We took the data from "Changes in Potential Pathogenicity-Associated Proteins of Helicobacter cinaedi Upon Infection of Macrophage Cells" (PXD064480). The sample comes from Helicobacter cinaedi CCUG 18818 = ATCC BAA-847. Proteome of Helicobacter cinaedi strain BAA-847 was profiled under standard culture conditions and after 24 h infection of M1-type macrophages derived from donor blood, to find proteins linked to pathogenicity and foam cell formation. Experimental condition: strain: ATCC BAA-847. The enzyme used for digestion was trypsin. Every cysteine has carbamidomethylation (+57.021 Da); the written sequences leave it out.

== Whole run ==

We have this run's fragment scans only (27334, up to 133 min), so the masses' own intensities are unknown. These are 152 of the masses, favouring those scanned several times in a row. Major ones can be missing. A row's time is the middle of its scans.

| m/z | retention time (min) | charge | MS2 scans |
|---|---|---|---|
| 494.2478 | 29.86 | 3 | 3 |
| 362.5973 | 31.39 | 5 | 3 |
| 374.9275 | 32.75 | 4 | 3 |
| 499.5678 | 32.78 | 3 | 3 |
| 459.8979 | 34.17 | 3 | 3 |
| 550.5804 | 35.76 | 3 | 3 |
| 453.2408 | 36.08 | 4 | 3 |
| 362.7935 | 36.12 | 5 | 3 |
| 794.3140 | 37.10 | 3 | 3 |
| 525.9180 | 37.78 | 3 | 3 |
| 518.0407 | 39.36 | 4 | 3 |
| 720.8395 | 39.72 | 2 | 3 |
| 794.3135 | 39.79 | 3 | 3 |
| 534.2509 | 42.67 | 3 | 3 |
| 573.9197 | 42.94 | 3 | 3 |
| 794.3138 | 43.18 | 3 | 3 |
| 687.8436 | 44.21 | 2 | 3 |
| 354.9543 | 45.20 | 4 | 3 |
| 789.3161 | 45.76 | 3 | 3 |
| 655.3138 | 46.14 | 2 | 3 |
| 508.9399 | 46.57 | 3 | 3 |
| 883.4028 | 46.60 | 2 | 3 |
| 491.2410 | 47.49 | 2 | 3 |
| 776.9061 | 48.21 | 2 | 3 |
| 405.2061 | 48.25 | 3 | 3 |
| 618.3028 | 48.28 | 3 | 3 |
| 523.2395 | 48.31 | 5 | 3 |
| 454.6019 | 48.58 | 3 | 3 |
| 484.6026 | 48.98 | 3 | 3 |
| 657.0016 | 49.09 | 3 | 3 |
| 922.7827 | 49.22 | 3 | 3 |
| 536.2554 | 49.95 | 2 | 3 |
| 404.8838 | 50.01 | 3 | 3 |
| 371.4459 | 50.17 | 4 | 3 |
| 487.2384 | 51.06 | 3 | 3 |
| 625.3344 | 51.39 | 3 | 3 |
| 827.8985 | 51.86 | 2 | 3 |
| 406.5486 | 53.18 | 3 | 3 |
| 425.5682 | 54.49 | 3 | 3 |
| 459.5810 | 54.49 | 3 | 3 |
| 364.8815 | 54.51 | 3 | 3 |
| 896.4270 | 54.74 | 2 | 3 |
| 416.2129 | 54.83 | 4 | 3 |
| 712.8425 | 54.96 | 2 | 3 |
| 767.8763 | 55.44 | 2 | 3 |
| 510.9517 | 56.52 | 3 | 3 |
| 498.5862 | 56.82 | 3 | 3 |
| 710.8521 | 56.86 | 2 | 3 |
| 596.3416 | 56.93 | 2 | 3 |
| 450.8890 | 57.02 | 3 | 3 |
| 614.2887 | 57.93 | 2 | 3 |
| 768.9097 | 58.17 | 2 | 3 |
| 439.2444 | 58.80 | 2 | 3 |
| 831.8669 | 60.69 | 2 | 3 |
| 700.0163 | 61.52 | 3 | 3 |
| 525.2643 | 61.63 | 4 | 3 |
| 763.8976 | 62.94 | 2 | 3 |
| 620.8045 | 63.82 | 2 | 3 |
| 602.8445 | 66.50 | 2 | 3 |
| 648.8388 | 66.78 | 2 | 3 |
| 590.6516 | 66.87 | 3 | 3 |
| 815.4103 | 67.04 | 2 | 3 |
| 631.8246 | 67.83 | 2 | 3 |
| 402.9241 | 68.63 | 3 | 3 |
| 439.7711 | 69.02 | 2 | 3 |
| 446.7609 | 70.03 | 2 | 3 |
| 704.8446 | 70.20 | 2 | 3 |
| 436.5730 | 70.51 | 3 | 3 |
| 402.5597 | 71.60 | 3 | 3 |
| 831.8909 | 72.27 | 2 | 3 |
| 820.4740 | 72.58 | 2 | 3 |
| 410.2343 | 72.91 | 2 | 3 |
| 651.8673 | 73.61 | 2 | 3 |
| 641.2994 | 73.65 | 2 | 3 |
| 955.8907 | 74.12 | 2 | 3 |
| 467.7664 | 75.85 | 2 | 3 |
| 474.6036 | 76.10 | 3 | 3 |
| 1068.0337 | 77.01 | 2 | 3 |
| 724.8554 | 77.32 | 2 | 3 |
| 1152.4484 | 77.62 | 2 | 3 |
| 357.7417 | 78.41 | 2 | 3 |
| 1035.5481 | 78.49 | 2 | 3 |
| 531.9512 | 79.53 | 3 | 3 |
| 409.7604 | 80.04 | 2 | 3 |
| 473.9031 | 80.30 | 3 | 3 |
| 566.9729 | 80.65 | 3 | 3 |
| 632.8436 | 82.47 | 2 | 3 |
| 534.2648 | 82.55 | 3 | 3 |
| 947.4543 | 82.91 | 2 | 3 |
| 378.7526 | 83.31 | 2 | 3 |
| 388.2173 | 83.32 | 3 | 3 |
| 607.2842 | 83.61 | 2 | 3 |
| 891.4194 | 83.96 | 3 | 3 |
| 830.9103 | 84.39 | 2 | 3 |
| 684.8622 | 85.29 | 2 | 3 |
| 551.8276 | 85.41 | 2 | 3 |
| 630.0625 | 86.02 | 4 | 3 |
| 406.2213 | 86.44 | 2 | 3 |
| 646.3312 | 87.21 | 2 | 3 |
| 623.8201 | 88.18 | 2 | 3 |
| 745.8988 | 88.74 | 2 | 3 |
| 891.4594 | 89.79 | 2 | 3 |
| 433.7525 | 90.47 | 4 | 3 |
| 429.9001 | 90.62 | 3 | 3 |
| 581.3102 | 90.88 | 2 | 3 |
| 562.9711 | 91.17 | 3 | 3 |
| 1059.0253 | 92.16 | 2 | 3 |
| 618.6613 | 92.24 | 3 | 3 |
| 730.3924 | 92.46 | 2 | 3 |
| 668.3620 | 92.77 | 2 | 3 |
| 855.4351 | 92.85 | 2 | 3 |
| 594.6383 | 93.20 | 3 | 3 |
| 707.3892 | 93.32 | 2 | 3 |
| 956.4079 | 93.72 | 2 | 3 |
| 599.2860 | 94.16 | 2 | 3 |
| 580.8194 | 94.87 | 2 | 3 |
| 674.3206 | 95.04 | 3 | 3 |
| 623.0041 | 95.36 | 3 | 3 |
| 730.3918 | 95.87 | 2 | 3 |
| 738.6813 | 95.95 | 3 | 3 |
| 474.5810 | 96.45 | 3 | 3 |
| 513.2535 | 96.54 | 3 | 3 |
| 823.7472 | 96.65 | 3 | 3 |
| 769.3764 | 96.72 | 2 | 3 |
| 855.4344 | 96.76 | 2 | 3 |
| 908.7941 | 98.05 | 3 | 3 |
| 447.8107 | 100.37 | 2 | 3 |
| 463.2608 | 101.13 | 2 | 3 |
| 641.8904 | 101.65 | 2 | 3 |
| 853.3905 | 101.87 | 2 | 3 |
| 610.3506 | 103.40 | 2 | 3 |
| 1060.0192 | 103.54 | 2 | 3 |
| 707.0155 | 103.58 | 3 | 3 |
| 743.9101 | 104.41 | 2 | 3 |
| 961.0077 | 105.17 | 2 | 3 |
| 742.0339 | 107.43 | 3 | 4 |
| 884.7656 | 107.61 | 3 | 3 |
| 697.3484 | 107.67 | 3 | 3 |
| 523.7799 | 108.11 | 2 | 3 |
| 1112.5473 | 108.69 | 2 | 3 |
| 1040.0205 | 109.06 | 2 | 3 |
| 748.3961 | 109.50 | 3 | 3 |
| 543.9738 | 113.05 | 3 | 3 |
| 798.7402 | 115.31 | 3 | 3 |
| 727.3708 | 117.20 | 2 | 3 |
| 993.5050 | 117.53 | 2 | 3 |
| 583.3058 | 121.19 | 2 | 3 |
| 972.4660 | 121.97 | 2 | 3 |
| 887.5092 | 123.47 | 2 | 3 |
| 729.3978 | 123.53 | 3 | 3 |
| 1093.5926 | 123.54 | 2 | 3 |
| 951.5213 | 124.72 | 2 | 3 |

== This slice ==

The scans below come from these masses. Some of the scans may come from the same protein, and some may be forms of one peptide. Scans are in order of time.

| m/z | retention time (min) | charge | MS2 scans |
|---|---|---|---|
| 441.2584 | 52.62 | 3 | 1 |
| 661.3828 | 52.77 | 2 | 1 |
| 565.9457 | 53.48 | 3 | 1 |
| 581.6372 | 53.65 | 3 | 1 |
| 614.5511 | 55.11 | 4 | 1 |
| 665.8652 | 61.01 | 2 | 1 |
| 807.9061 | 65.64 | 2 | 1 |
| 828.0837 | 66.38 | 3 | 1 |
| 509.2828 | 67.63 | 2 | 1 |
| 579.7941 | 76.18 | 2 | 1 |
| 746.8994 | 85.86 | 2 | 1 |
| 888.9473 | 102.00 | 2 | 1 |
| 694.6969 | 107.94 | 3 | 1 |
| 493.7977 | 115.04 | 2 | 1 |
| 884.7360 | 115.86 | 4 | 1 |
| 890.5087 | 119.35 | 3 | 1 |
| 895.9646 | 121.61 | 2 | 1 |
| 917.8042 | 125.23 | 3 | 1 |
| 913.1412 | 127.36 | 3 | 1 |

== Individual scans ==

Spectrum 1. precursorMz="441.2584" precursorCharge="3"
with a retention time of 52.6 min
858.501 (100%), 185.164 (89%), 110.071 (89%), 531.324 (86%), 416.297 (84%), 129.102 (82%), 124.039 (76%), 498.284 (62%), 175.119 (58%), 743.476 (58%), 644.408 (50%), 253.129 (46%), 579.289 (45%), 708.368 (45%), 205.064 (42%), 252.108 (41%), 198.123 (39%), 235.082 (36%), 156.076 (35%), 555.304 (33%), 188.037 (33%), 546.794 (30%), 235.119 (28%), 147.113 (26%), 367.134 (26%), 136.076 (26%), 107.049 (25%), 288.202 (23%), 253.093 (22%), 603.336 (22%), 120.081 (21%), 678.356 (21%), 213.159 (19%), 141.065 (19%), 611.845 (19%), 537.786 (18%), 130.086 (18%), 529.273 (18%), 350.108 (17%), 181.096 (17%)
Putative peptide: VLNHDVIDKLR
How sure: high
What each peak is:
* 110.071 = imm(H)
* 175.119 = y1
* 185.164 = a2
* 213.159 = b2
* 252.108 = internal NH
* 253.093 = internal HD
* 288.202 = y2
* 367.134 = internal NHD
* 416.297 = y3
* 498.284 = y8^2
* 531.324 = y4
* 546.794 = y9-17^2
* 555.304 = y9^2
* 579.289 = b5
* 603.336 = y10-17^2
* 611.845 = y10^2
* 644.408 = y5
* 678.356 = b6
* 743.476 = y6
* 858.501 = y7

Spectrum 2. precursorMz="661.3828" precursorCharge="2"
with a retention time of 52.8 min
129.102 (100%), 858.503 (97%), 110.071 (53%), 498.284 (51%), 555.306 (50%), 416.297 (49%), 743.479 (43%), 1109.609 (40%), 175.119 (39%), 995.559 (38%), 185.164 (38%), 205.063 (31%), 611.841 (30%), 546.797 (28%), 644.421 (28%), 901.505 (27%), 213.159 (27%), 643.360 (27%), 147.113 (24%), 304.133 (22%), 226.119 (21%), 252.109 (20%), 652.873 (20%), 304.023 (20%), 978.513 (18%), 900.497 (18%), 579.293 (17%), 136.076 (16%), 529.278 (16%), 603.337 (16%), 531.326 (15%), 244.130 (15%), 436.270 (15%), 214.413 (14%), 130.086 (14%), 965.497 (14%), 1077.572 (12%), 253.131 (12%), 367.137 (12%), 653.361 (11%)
Same neutral mass as scan 1, in a different charge state and at about the same time. Shared peaks include that scan's y1, y3, y4, y6, y7, y8^2, y9^2 and y10^2.
Putative peptide: VLNHDVIDKLR
How sure: high
What each peak is:
* 110.071 = imm(H)
* 175.119 = y1
* 185.164 = a2
* 213.159 = b2
* 244.130 = internal DK
* 252.109 = internal NH
* 367.137 = internal NHD
* 416.297 = y3
* 498.284 = y8^2
* 531.326 = y4
* 546.797 = y9-17^2
* 555.306 = y9^2
* 579.293 = b5
* 603.337 = y10-17^2
* 611.841 = y10^2
* 652.873 = prec-17^2
* 743.479 = y6
* 858.503 = y7
* 995.559 = y8
* 1109.609 = y9

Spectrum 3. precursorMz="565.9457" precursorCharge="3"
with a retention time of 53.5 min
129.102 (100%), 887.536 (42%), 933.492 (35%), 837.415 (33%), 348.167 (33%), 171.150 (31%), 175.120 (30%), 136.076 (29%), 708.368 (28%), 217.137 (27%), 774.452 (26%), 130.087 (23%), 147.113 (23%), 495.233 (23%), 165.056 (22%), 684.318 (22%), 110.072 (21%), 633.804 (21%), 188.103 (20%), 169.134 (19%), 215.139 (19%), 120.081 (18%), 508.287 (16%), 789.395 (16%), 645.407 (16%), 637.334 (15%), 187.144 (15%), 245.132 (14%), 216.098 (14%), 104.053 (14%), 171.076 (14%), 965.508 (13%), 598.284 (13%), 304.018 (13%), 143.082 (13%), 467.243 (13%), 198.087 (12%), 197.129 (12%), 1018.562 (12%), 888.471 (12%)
Putative peptide: unassigned

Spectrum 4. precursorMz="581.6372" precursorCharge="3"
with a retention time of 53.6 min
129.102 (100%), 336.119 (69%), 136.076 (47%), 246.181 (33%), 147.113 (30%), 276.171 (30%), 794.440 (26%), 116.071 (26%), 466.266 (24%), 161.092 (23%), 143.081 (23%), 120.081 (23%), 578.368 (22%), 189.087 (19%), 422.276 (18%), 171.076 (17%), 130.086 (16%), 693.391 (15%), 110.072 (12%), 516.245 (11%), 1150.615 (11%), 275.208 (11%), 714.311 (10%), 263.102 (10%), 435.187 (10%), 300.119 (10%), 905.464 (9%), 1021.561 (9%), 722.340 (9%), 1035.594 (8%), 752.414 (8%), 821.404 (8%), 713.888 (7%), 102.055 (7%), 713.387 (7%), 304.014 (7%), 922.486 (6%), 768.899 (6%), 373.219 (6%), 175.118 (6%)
Putative peptide: STEFKEVQTDGVFKK
How sure: high
What each peak is:
* 102.055 = imm(E)
* 120.081 = imm(F)
* 129.102 = y1-18
* 130.086 = y1-17
* 147.113 = y1
* 161.092 = a2
* 171.076 = b2-18
* 189.087 = b2
* 275.208 = y2
* 300.119 = b3-18
* 422.276 = y3
* 578.368 = y5
* 693.391 = y6
* 713.387 = y12^2
* 713.888 = y12^2 13C
* 722.340 = b6
* 768.899 = y13-18^2
* 794.440 = y7
* 821.404 = b7
* 905.464 = y8-17
* 1021.561 = y9
* 1150.615 = y10

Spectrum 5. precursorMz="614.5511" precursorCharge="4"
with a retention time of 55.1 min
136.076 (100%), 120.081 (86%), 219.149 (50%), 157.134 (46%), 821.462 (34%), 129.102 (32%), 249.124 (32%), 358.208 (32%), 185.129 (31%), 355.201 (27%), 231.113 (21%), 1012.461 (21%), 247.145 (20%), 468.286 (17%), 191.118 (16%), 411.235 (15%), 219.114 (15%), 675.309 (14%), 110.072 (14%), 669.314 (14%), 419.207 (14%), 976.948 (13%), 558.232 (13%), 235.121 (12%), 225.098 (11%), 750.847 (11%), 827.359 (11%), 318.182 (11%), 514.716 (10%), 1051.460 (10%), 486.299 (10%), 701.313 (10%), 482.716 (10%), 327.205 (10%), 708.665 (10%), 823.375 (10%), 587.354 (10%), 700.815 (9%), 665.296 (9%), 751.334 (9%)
Putative peptide: unidentified

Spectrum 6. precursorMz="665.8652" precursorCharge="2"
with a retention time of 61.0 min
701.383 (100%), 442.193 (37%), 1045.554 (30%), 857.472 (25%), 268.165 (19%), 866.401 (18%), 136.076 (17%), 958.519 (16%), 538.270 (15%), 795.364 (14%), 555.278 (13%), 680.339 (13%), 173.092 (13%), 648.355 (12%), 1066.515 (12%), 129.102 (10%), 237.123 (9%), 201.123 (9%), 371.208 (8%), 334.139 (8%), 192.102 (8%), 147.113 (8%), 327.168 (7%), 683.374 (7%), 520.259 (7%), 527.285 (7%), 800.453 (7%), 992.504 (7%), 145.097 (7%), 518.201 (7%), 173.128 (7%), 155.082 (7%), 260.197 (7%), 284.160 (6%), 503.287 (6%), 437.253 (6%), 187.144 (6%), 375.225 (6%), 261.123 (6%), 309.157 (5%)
Putative peptide: ATISTGVPTQDIK
How sure: high
What each peak is:
* 129.102 = y1-18
* 145.097 = a2
* 147.113 = y1
* 155.082 = b2-18
* 173.092 = b2
* 173.128 = internal IS-28
* 201.123 = internal IS
* 260.197 = y2
* 268.165 = b3-18
* 309.157 = internal PTQ-18
* 327.168 = internal PTQ
* 375.225 = y3
* 442.193 = internal PTQD
* 503.287 = y4
* 555.278 = internal PTQDI
* 683.374 = y6-18
* 701.383 = y6
* 800.453 = y7
* 857.472 = y8
* 958.519 = y9
* 1045.554 = y10

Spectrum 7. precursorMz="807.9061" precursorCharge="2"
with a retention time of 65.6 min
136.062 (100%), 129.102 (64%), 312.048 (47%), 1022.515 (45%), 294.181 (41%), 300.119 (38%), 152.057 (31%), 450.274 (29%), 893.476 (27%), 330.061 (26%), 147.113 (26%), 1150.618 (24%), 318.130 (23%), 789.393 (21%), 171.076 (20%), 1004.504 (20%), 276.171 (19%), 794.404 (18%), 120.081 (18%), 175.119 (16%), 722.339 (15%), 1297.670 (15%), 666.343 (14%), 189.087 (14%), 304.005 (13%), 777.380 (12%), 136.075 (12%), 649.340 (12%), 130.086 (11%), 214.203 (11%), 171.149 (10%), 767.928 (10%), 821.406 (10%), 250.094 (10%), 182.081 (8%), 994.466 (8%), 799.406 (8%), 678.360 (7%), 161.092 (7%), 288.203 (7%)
Compared with scan 4, this peptide measures about 128.09 Da lighter. Shared peaks include scan 4's b2, b6, b7 and y1. Moved by the same mass: that scan's y3 to 294.181 (y2 here), y5 to 450.274 (y4 here), y7 to 666.343 (y6 here), y9 to 893.476 (y8 here), y10 to 1022.515 (y9 here).
Putative peptide: STEFKEVQTDGVFK
How sure: high
What each peak is:
* 120.081 = imm(F)
* 129.102 = y1-18
* 130.086 = y1-17
* 147.113 = y1
* 161.092 = a2
* 171.076 = b2-18
* 189.087 = b2
* 276.171 = y2-18
* 294.181 = y2
* 300.119 = b3-18
* 318.130 = b3
* 450.274 = y4
* 649.340 = y11^2
* 666.343 = y6
* 722.339 = b6
* 777.380 = y7-17
* 794.404 = y7
* 821.406 = b7
* 893.476 = y8
* 1004.504 = y9-18
* 1022.515 = y9
* 1150.618 = y10
* 1297.670 = y11

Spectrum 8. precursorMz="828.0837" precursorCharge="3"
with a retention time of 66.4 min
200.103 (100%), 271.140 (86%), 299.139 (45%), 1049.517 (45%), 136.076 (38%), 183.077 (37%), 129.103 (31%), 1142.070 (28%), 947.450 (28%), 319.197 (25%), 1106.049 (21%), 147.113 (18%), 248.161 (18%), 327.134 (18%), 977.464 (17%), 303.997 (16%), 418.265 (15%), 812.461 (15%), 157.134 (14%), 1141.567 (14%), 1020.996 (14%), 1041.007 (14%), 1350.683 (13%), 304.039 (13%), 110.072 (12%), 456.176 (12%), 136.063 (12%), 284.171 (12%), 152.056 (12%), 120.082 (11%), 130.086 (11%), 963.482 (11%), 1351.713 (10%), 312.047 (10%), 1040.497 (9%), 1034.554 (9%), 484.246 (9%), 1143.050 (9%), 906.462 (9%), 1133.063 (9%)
Putative peptide: AQALGFGEDNKSTQKEDLMVATK isolated at M+1
How sure: high
What each peak is:
* 120.082 = imm(F)
* 129.103 = y1-18
* 130.086 = y1-17
* 147.113 = y1
* 183.077 = b2-17
* 200.103 = b2
* 248.161 = y2
* 271.140 = b3
* 319.197 = y3
* 418.265 = y4
* 906.462 = y8
* 1020.996 = y18^2
* 1034.554 = y9
* 1040.497 = y19-18^2
* 1041.007 = y19-18^2 13C
* 1049.517 = y19^2
* 1106.049 = y20^2
* 1133.063 = y21-17^2
* 1141.567 = y21^2
* 1142.070 = y21^2 13C
* 1350.683 = y12

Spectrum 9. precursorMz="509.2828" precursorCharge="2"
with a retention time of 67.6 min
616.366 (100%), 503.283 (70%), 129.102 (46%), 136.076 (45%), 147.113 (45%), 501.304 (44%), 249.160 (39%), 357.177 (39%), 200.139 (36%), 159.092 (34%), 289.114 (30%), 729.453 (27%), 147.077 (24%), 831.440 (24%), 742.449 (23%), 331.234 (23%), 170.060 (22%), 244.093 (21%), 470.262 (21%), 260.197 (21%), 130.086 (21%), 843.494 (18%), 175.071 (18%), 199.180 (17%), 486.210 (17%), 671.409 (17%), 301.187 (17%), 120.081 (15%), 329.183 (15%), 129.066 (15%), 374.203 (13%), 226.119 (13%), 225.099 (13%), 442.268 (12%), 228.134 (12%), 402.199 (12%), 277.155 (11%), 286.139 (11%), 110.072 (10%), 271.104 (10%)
Putative peptide: SSNIIGDALK
How sure: high
What each peak is:
* 129.102 = y1-18
* 130.086 = y1-17
* 147.077 = a2
* 147.113 = y1
* 175.071 = b2
* 200.139 = internal NI-28
* 228.134 = internal NI
* 244.093 = internal GDA
* 260.197 = y2
* 271.104 = b3-18
* 286.139 = internal IGD
* 289.114 = b3
* 331.234 = y3
* 357.177 = internal IGDA
* 374.203 = a4
* 402.199 = b4
* 503.283 = y5
* 616.366 = y6
* 729.453 = y7
* 843.494 = y8

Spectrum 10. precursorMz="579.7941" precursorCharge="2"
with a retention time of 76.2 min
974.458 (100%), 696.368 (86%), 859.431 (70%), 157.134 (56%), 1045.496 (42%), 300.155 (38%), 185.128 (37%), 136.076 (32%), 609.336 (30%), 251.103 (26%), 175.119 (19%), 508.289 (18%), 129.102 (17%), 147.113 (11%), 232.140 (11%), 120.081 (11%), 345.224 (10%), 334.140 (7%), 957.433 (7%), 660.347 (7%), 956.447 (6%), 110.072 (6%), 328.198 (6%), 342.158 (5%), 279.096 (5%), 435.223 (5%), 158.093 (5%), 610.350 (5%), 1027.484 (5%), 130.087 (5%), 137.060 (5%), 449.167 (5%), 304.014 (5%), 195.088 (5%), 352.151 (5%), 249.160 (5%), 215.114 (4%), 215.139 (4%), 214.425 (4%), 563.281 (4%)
Putative peptide: LADYSTYLGR
How sure: high
What each peak is:
* 136.076 = imm(Y)
* 157.134 = a2
* 158.093 = y1-17
* 175.119 = y1
* 185.128 = b2
* 215.114 = y2-17
* 232.140 = y2
* 251.103 = internal YS
* 279.096 = internal DY
* 300.155 = b3
* 328.198 = y3-17
* 334.140 = internal YST-18
* 345.224 = y3
* 352.151 = internal YST
* 435.223 = internal TYLG
* 508.289 = y4
* 609.336 = y5
* 696.368 = y6
* 859.431 = y7
* 956.447 = y8-18
* 957.433 = y8-17
* 974.458 = y8
* 1027.484 = y9-18
* 1045.496 = y9

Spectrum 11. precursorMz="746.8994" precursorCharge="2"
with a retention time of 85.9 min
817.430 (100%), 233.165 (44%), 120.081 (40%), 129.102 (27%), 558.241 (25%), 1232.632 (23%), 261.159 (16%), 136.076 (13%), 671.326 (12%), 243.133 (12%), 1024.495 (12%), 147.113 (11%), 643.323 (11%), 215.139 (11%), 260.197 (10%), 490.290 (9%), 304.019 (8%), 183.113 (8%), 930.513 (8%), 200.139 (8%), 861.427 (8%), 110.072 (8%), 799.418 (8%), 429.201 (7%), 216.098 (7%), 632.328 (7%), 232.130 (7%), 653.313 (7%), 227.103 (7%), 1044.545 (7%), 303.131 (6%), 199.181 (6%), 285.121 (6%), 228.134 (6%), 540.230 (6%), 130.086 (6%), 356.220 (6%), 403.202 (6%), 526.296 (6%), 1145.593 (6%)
Putative peptide: IFSTNIPTETEIK
How sure: high
What each peak is:
* 120.081 = imm(F)
* 129.102 = y1-18
* 130.086 = y1-17
* 147.113 = y1
* 200.139 = internal NI-28
* 215.139 = internal EI-28
* 216.098 = internal TN
* 228.134 = internal NI
* 233.165 = a2
* 243.133 = internal EI
* 260.197 = y2
* 261.159 = b2
* 285.121 = internal STN-18
* 303.131 = internal STN
* 429.201 = internal PTET
* 490.290 = y4
* 558.241 = internal PTETE
* 671.326 = internal PTETEI
* 799.418 = y7-18
* 817.430 = y7
* 930.513 = y8
* 1044.545 = y9
* 1145.593 = y10
* 1232.632 = y11

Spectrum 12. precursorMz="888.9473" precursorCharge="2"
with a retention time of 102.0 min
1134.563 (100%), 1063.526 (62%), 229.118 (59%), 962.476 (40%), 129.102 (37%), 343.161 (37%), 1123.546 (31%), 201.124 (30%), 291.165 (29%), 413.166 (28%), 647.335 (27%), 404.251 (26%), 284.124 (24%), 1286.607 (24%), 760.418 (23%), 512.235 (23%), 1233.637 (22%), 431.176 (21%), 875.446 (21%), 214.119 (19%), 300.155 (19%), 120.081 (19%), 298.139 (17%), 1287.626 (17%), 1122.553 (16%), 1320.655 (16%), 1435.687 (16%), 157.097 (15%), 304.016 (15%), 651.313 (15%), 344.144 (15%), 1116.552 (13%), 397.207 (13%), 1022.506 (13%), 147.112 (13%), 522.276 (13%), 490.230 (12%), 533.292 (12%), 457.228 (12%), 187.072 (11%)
Putative peptide: IDIDSVATSDINEIGSK
How sure: high
What each peak is:
* 129.102 = y1-18
* 147.112 = y1
* 201.124 = a2
* 229.118 = b2
* 291.165 = y3
* 300.155 = internal EIG
* 343.161 = internal DIN
* 344.144 = internal DID
* 404.251 = y4
* 431.176 = internal DIDS
* 457.228 = b4
* 533.292 = y5
* 647.335 = y6
* 760.418 = y7
* 875.446 = y8
* 962.476 = y9
* 1063.526 = y10
* 1116.552 = y11-18
* 1134.563 = y11
* 1233.637 = y12
* 1320.655 = y13
* 1435.687 = y14

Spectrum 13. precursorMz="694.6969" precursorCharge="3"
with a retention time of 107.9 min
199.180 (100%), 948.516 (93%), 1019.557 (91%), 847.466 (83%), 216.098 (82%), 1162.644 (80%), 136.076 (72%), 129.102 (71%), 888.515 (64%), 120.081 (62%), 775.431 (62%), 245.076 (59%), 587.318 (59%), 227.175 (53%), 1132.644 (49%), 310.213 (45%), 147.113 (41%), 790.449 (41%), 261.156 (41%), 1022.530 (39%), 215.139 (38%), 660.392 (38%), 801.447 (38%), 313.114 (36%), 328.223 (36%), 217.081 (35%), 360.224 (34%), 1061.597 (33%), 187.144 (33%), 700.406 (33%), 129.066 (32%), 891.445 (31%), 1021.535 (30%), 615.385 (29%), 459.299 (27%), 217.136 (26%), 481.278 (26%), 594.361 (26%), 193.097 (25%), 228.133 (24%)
Putative peptide: TNNAFSSVQLMIDQSVAKK isolated at M+1
How sure: fairly high
What each peak is:
* 120.081 = imm(F)
* 129.102 = y1-18
* 147.113 = y1
* 216.098 = b2
* 313.114 = b3-17
* 775.431 = y7
* 888.515 = y8
* 1019.557 = y9
* 1132.644 = y10

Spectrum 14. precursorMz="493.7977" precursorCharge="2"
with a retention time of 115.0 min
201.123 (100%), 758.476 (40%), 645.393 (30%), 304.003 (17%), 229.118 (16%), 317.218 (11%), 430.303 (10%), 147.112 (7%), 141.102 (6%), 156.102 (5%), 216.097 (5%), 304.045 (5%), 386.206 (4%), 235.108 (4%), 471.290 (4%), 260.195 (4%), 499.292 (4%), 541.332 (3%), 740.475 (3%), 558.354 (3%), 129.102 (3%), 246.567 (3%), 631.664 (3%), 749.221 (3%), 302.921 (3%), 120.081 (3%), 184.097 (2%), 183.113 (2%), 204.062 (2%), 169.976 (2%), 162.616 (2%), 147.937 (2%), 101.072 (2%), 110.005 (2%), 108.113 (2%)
Putative peptide: KALEDLGLK
How sure: medium
What each peak is:
* 129.102 = y1-18
* 147.112 = y1
* 183.113 = b2-17
* 260.195 = y2
* 317.218 = y3
* 430.303 = y4

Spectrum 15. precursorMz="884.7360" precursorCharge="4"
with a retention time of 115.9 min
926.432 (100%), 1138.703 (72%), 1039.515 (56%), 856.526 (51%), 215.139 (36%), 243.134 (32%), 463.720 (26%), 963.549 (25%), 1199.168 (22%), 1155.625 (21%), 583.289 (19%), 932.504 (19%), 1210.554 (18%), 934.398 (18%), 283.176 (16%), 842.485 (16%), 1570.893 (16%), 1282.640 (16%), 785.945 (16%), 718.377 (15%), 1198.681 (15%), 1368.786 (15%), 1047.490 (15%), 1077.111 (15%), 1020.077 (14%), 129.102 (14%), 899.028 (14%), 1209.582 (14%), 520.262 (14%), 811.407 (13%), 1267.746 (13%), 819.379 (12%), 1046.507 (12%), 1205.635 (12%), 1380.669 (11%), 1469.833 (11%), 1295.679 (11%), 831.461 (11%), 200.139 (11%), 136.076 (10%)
Putative peptide: RPTNNIDDIVSGVNIELLTTTEPGKPAVISITR isolated at M+2
How sure: high
What each peak is:
* 215.139 = internal LT
* 243.134 = internal IE
* 283.176 = internal PGK
* 463.720 = b8^2
* 520.262 = b9^2
* 583.289 = b5
* 785.945 = y15^2
* 811.407 = b7
* 842.485 = y16^2
* 856.526 = y8
* 899.028 = y17^2
* 926.432 = b8
* 963.549 = y18^2
* 1039.515 = b9
* 1077.111 = y20^2
* 1138.703 = y11
* 1198.681 = y23^2
* 1267.746 = y12
* 1282.640 = b12
* 1368.786 = y13
* 1469.833 = y14
* 1570.893 = y15

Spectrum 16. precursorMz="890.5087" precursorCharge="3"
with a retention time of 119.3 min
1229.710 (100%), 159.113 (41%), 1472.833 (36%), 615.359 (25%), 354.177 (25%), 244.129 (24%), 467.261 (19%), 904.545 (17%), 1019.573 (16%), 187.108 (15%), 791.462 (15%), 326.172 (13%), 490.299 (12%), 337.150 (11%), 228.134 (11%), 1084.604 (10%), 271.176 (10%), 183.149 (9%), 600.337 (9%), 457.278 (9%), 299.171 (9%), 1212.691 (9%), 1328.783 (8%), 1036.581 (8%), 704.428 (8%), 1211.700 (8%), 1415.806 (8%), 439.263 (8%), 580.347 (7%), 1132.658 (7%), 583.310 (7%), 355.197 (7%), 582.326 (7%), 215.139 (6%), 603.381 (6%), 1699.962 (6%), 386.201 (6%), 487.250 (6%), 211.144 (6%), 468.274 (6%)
Putative peptide: SVGAGLLTGTINIGSVPLDLSTLTNKK
How sure: high
What each peak is:
* 159.113 = a2
* 183.149 = internal PL-28
* 187.108 = b2
* 211.144 = internal PL
* 215.139 = internal LT
* 228.134 = internal IN
* 244.129 = b3
* 299.171 = internal GAGL
* 326.172 = internal PLD
* 354.177 = b5-18
* 386.201 = internal GTIN
* 457.278 = internal LTNK
* 467.261 = b6-18
* 490.299 = y4
* 580.347 = b7-18
* 603.381 = y5
* 615.359 = y11^2
* 704.428 = y6
* 791.462 = y7
* 904.545 = y8
* 1019.573 = y9
* 1036.581 = y20^2
* 1084.604 = b12
* 1132.658 = y10
* 1211.700 = y11-18
* 1212.691 = y11-17
* 1229.710 = y11
* 1328.783 = y12
* 1415.806 = y13
* 1472.833 = y14
* 1699.962 = y16

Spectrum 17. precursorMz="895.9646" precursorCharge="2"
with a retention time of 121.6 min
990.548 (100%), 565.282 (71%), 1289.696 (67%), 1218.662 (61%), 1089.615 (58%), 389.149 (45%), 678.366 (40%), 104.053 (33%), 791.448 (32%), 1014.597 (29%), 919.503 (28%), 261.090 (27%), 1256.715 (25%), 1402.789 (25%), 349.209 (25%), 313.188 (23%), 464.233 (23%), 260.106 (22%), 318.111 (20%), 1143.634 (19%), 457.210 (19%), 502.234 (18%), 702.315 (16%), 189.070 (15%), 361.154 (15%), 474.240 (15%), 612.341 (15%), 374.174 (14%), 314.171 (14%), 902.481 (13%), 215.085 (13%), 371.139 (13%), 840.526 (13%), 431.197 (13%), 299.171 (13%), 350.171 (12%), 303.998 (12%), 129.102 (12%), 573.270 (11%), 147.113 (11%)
Putative peptide: AGMELAEVAQLITDTTK
How sure: high
What each peak is:
* 104.053 = imm(M)
* 129.102 = y1-18
* 147.113 = y1
* 189.070 = internal GM
* 260.106 = b3
* 261.090 = internal ME
* 299.171 = internal VAQ
* 313.188 = internal AQL
* 314.171 = internal ELA
* 318.111 = internal GME
* 349.209 = y3
* 361.154 = a4
* 371.139 = b4-18
* 374.174 = internal MEL
* 389.149 = b4
* 431.197 = internal GMEL
* 464.233 = y4
* 474.240 = a5
* 502.234 = b5
* 565.282 = y5
* 573.270 = b6
* 678.366 = y6
* 702.315 = b7
* 791.448 = y7
* 902.481 = y8-17
* 919.503 = y8
* 990.548 = y9
* 1089.615 = y10
* 1218.662 = y11
* 1289.696 = y12
* 1402.789 = y13

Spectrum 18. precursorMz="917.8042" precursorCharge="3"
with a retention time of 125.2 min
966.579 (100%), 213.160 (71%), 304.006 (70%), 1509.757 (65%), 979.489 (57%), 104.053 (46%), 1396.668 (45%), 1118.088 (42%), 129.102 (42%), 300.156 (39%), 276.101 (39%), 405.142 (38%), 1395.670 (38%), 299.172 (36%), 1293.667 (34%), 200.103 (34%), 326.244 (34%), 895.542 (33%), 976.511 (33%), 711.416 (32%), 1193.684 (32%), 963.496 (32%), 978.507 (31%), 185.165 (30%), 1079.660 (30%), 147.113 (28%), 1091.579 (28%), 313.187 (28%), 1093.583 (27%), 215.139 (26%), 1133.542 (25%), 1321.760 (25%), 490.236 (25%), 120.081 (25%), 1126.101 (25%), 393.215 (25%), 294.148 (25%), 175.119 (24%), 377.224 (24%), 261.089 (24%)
Putative peptide: AGM(ox)ELAEVAQLITDTTKGEVMGIVMK
How sure: fairly high
What each peak is:
* 104.053 = imm(M)
* 129.102 = y1-18
* 147.113 = y1
* 276.101 = b3
* 299.172 = internal VAQ
* 300.156 = internal AEV
* 313.187 = internal AQL
* 377.224 = y3
* 405.142 = b4
* 963.496 = y9
* 979.489 = b19-17^2
* 1091.579 = y10
* 1293.667 = y12
* 1509.757 = y14

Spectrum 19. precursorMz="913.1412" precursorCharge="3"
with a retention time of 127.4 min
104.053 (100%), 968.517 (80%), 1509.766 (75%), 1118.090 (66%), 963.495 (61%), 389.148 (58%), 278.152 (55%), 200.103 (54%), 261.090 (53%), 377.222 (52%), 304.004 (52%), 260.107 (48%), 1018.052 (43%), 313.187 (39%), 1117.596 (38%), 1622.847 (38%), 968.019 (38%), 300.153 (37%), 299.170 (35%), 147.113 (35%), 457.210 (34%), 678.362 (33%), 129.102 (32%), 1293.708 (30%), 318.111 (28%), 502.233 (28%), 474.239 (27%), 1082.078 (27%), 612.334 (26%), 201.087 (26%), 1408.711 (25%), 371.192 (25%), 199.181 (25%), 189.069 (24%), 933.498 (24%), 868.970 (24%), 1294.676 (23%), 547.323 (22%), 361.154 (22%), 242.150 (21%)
Putative peptide: AGMELAEVAQLITDTTKGEVMGIVMK isolated at M+2
How sure: high
What each peak is:
* 104.053 = imm(M)
* 129.102 = y1-18
* 147.113 = y1
* 189.069 = internal GM
* 200.103 = internal AQ
* 201.087 = internal AE
* 242.150 = internal QL
* 260.107 = b3
* 261.090 = internal ME
* 278.152 = y2
* 299.170 = internal VAQ
* 300.153 = internal AEV
* 313.187 = internal AQL
* 318.111 = internal GME
* 361.154 = a4
* 371.192 = internal AEVA
* 377.222 = y3
* 389.148 = b4
* 474.239 = a5
* 502.233 = b5
* 547.323 = y5
* 678.362 = y6
* 963.495 = y9
* 968.019 = y18^2
* 968.517 = y18^2 13C
* 1082.078 = y20^2
* 1117.596 = y21^2
* 1118.090 = y21^2 13C
* 1293.708 = y12
* 1408.711 = y13
* 1509.766 = y14
* 1622.847 = y15

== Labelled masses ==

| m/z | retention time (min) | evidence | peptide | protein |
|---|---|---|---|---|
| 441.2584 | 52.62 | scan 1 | VLNHDVIDKLR | fliD |
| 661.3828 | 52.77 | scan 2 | VLNHDVIDKLR | fliD |
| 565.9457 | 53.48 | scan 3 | no label | - |
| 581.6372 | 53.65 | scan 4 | STEFKEVQTDGVFKK | fliD |
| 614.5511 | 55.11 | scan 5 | no label | - |
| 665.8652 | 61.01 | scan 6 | ATISTGVPTQDIK | fliD |
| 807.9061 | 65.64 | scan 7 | STEFKEVQTDGVFK | fliD |
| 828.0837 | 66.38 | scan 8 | AQALGFGEDNKSTQKEDLMVATK isolated at M+1 | fliD |
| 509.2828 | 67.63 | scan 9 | SSNIIGDALK | fliD |
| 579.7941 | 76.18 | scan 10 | LADYSTYLGR | fliD |
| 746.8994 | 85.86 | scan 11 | IFSTNIPTETEIK | fliD |
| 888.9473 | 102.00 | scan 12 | IDIDSVATSDINEIGSK | fliD |
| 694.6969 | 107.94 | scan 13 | TNNAFSSVQLMIDQSVAKK isolated at M+1 | fliD |
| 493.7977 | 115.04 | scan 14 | KALEDLGLK (uncertain) | fliD, if the peptide is right |
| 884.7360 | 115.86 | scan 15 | RPTNNIDDIVSGVNIELLTTTEPGKPAVISITR isolated at M+2 | fliD |
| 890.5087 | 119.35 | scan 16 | SVGAGLLTGTINIGSVPLDLSTLTNKK | fliD |
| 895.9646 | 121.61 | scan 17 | AGMELAEVAQLITDTTK | fliD |
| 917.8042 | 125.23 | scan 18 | AGM(ox)ELAEVAQLITDTTKGEVMGIVMK | fliD |
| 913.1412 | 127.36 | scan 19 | AGMELAEVAQLITDTTKGEVMGIVMK isolated at M+2 | fliD |

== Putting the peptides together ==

- Scans 1, 2, 4, 6, 7, 8, 9, 10, 11, 12, 13, 15, 16, 17, 18 and 19: 14 peptides of Flagellar hook-associated protein 2 (fliD, A0AAI8QGX7). These scans cover residues 15-25, 67-116, 146-171, 301-350, 446-478, 533-545, 588-602 and 664-682 of its 682 residues. Scan 14 may belong here too.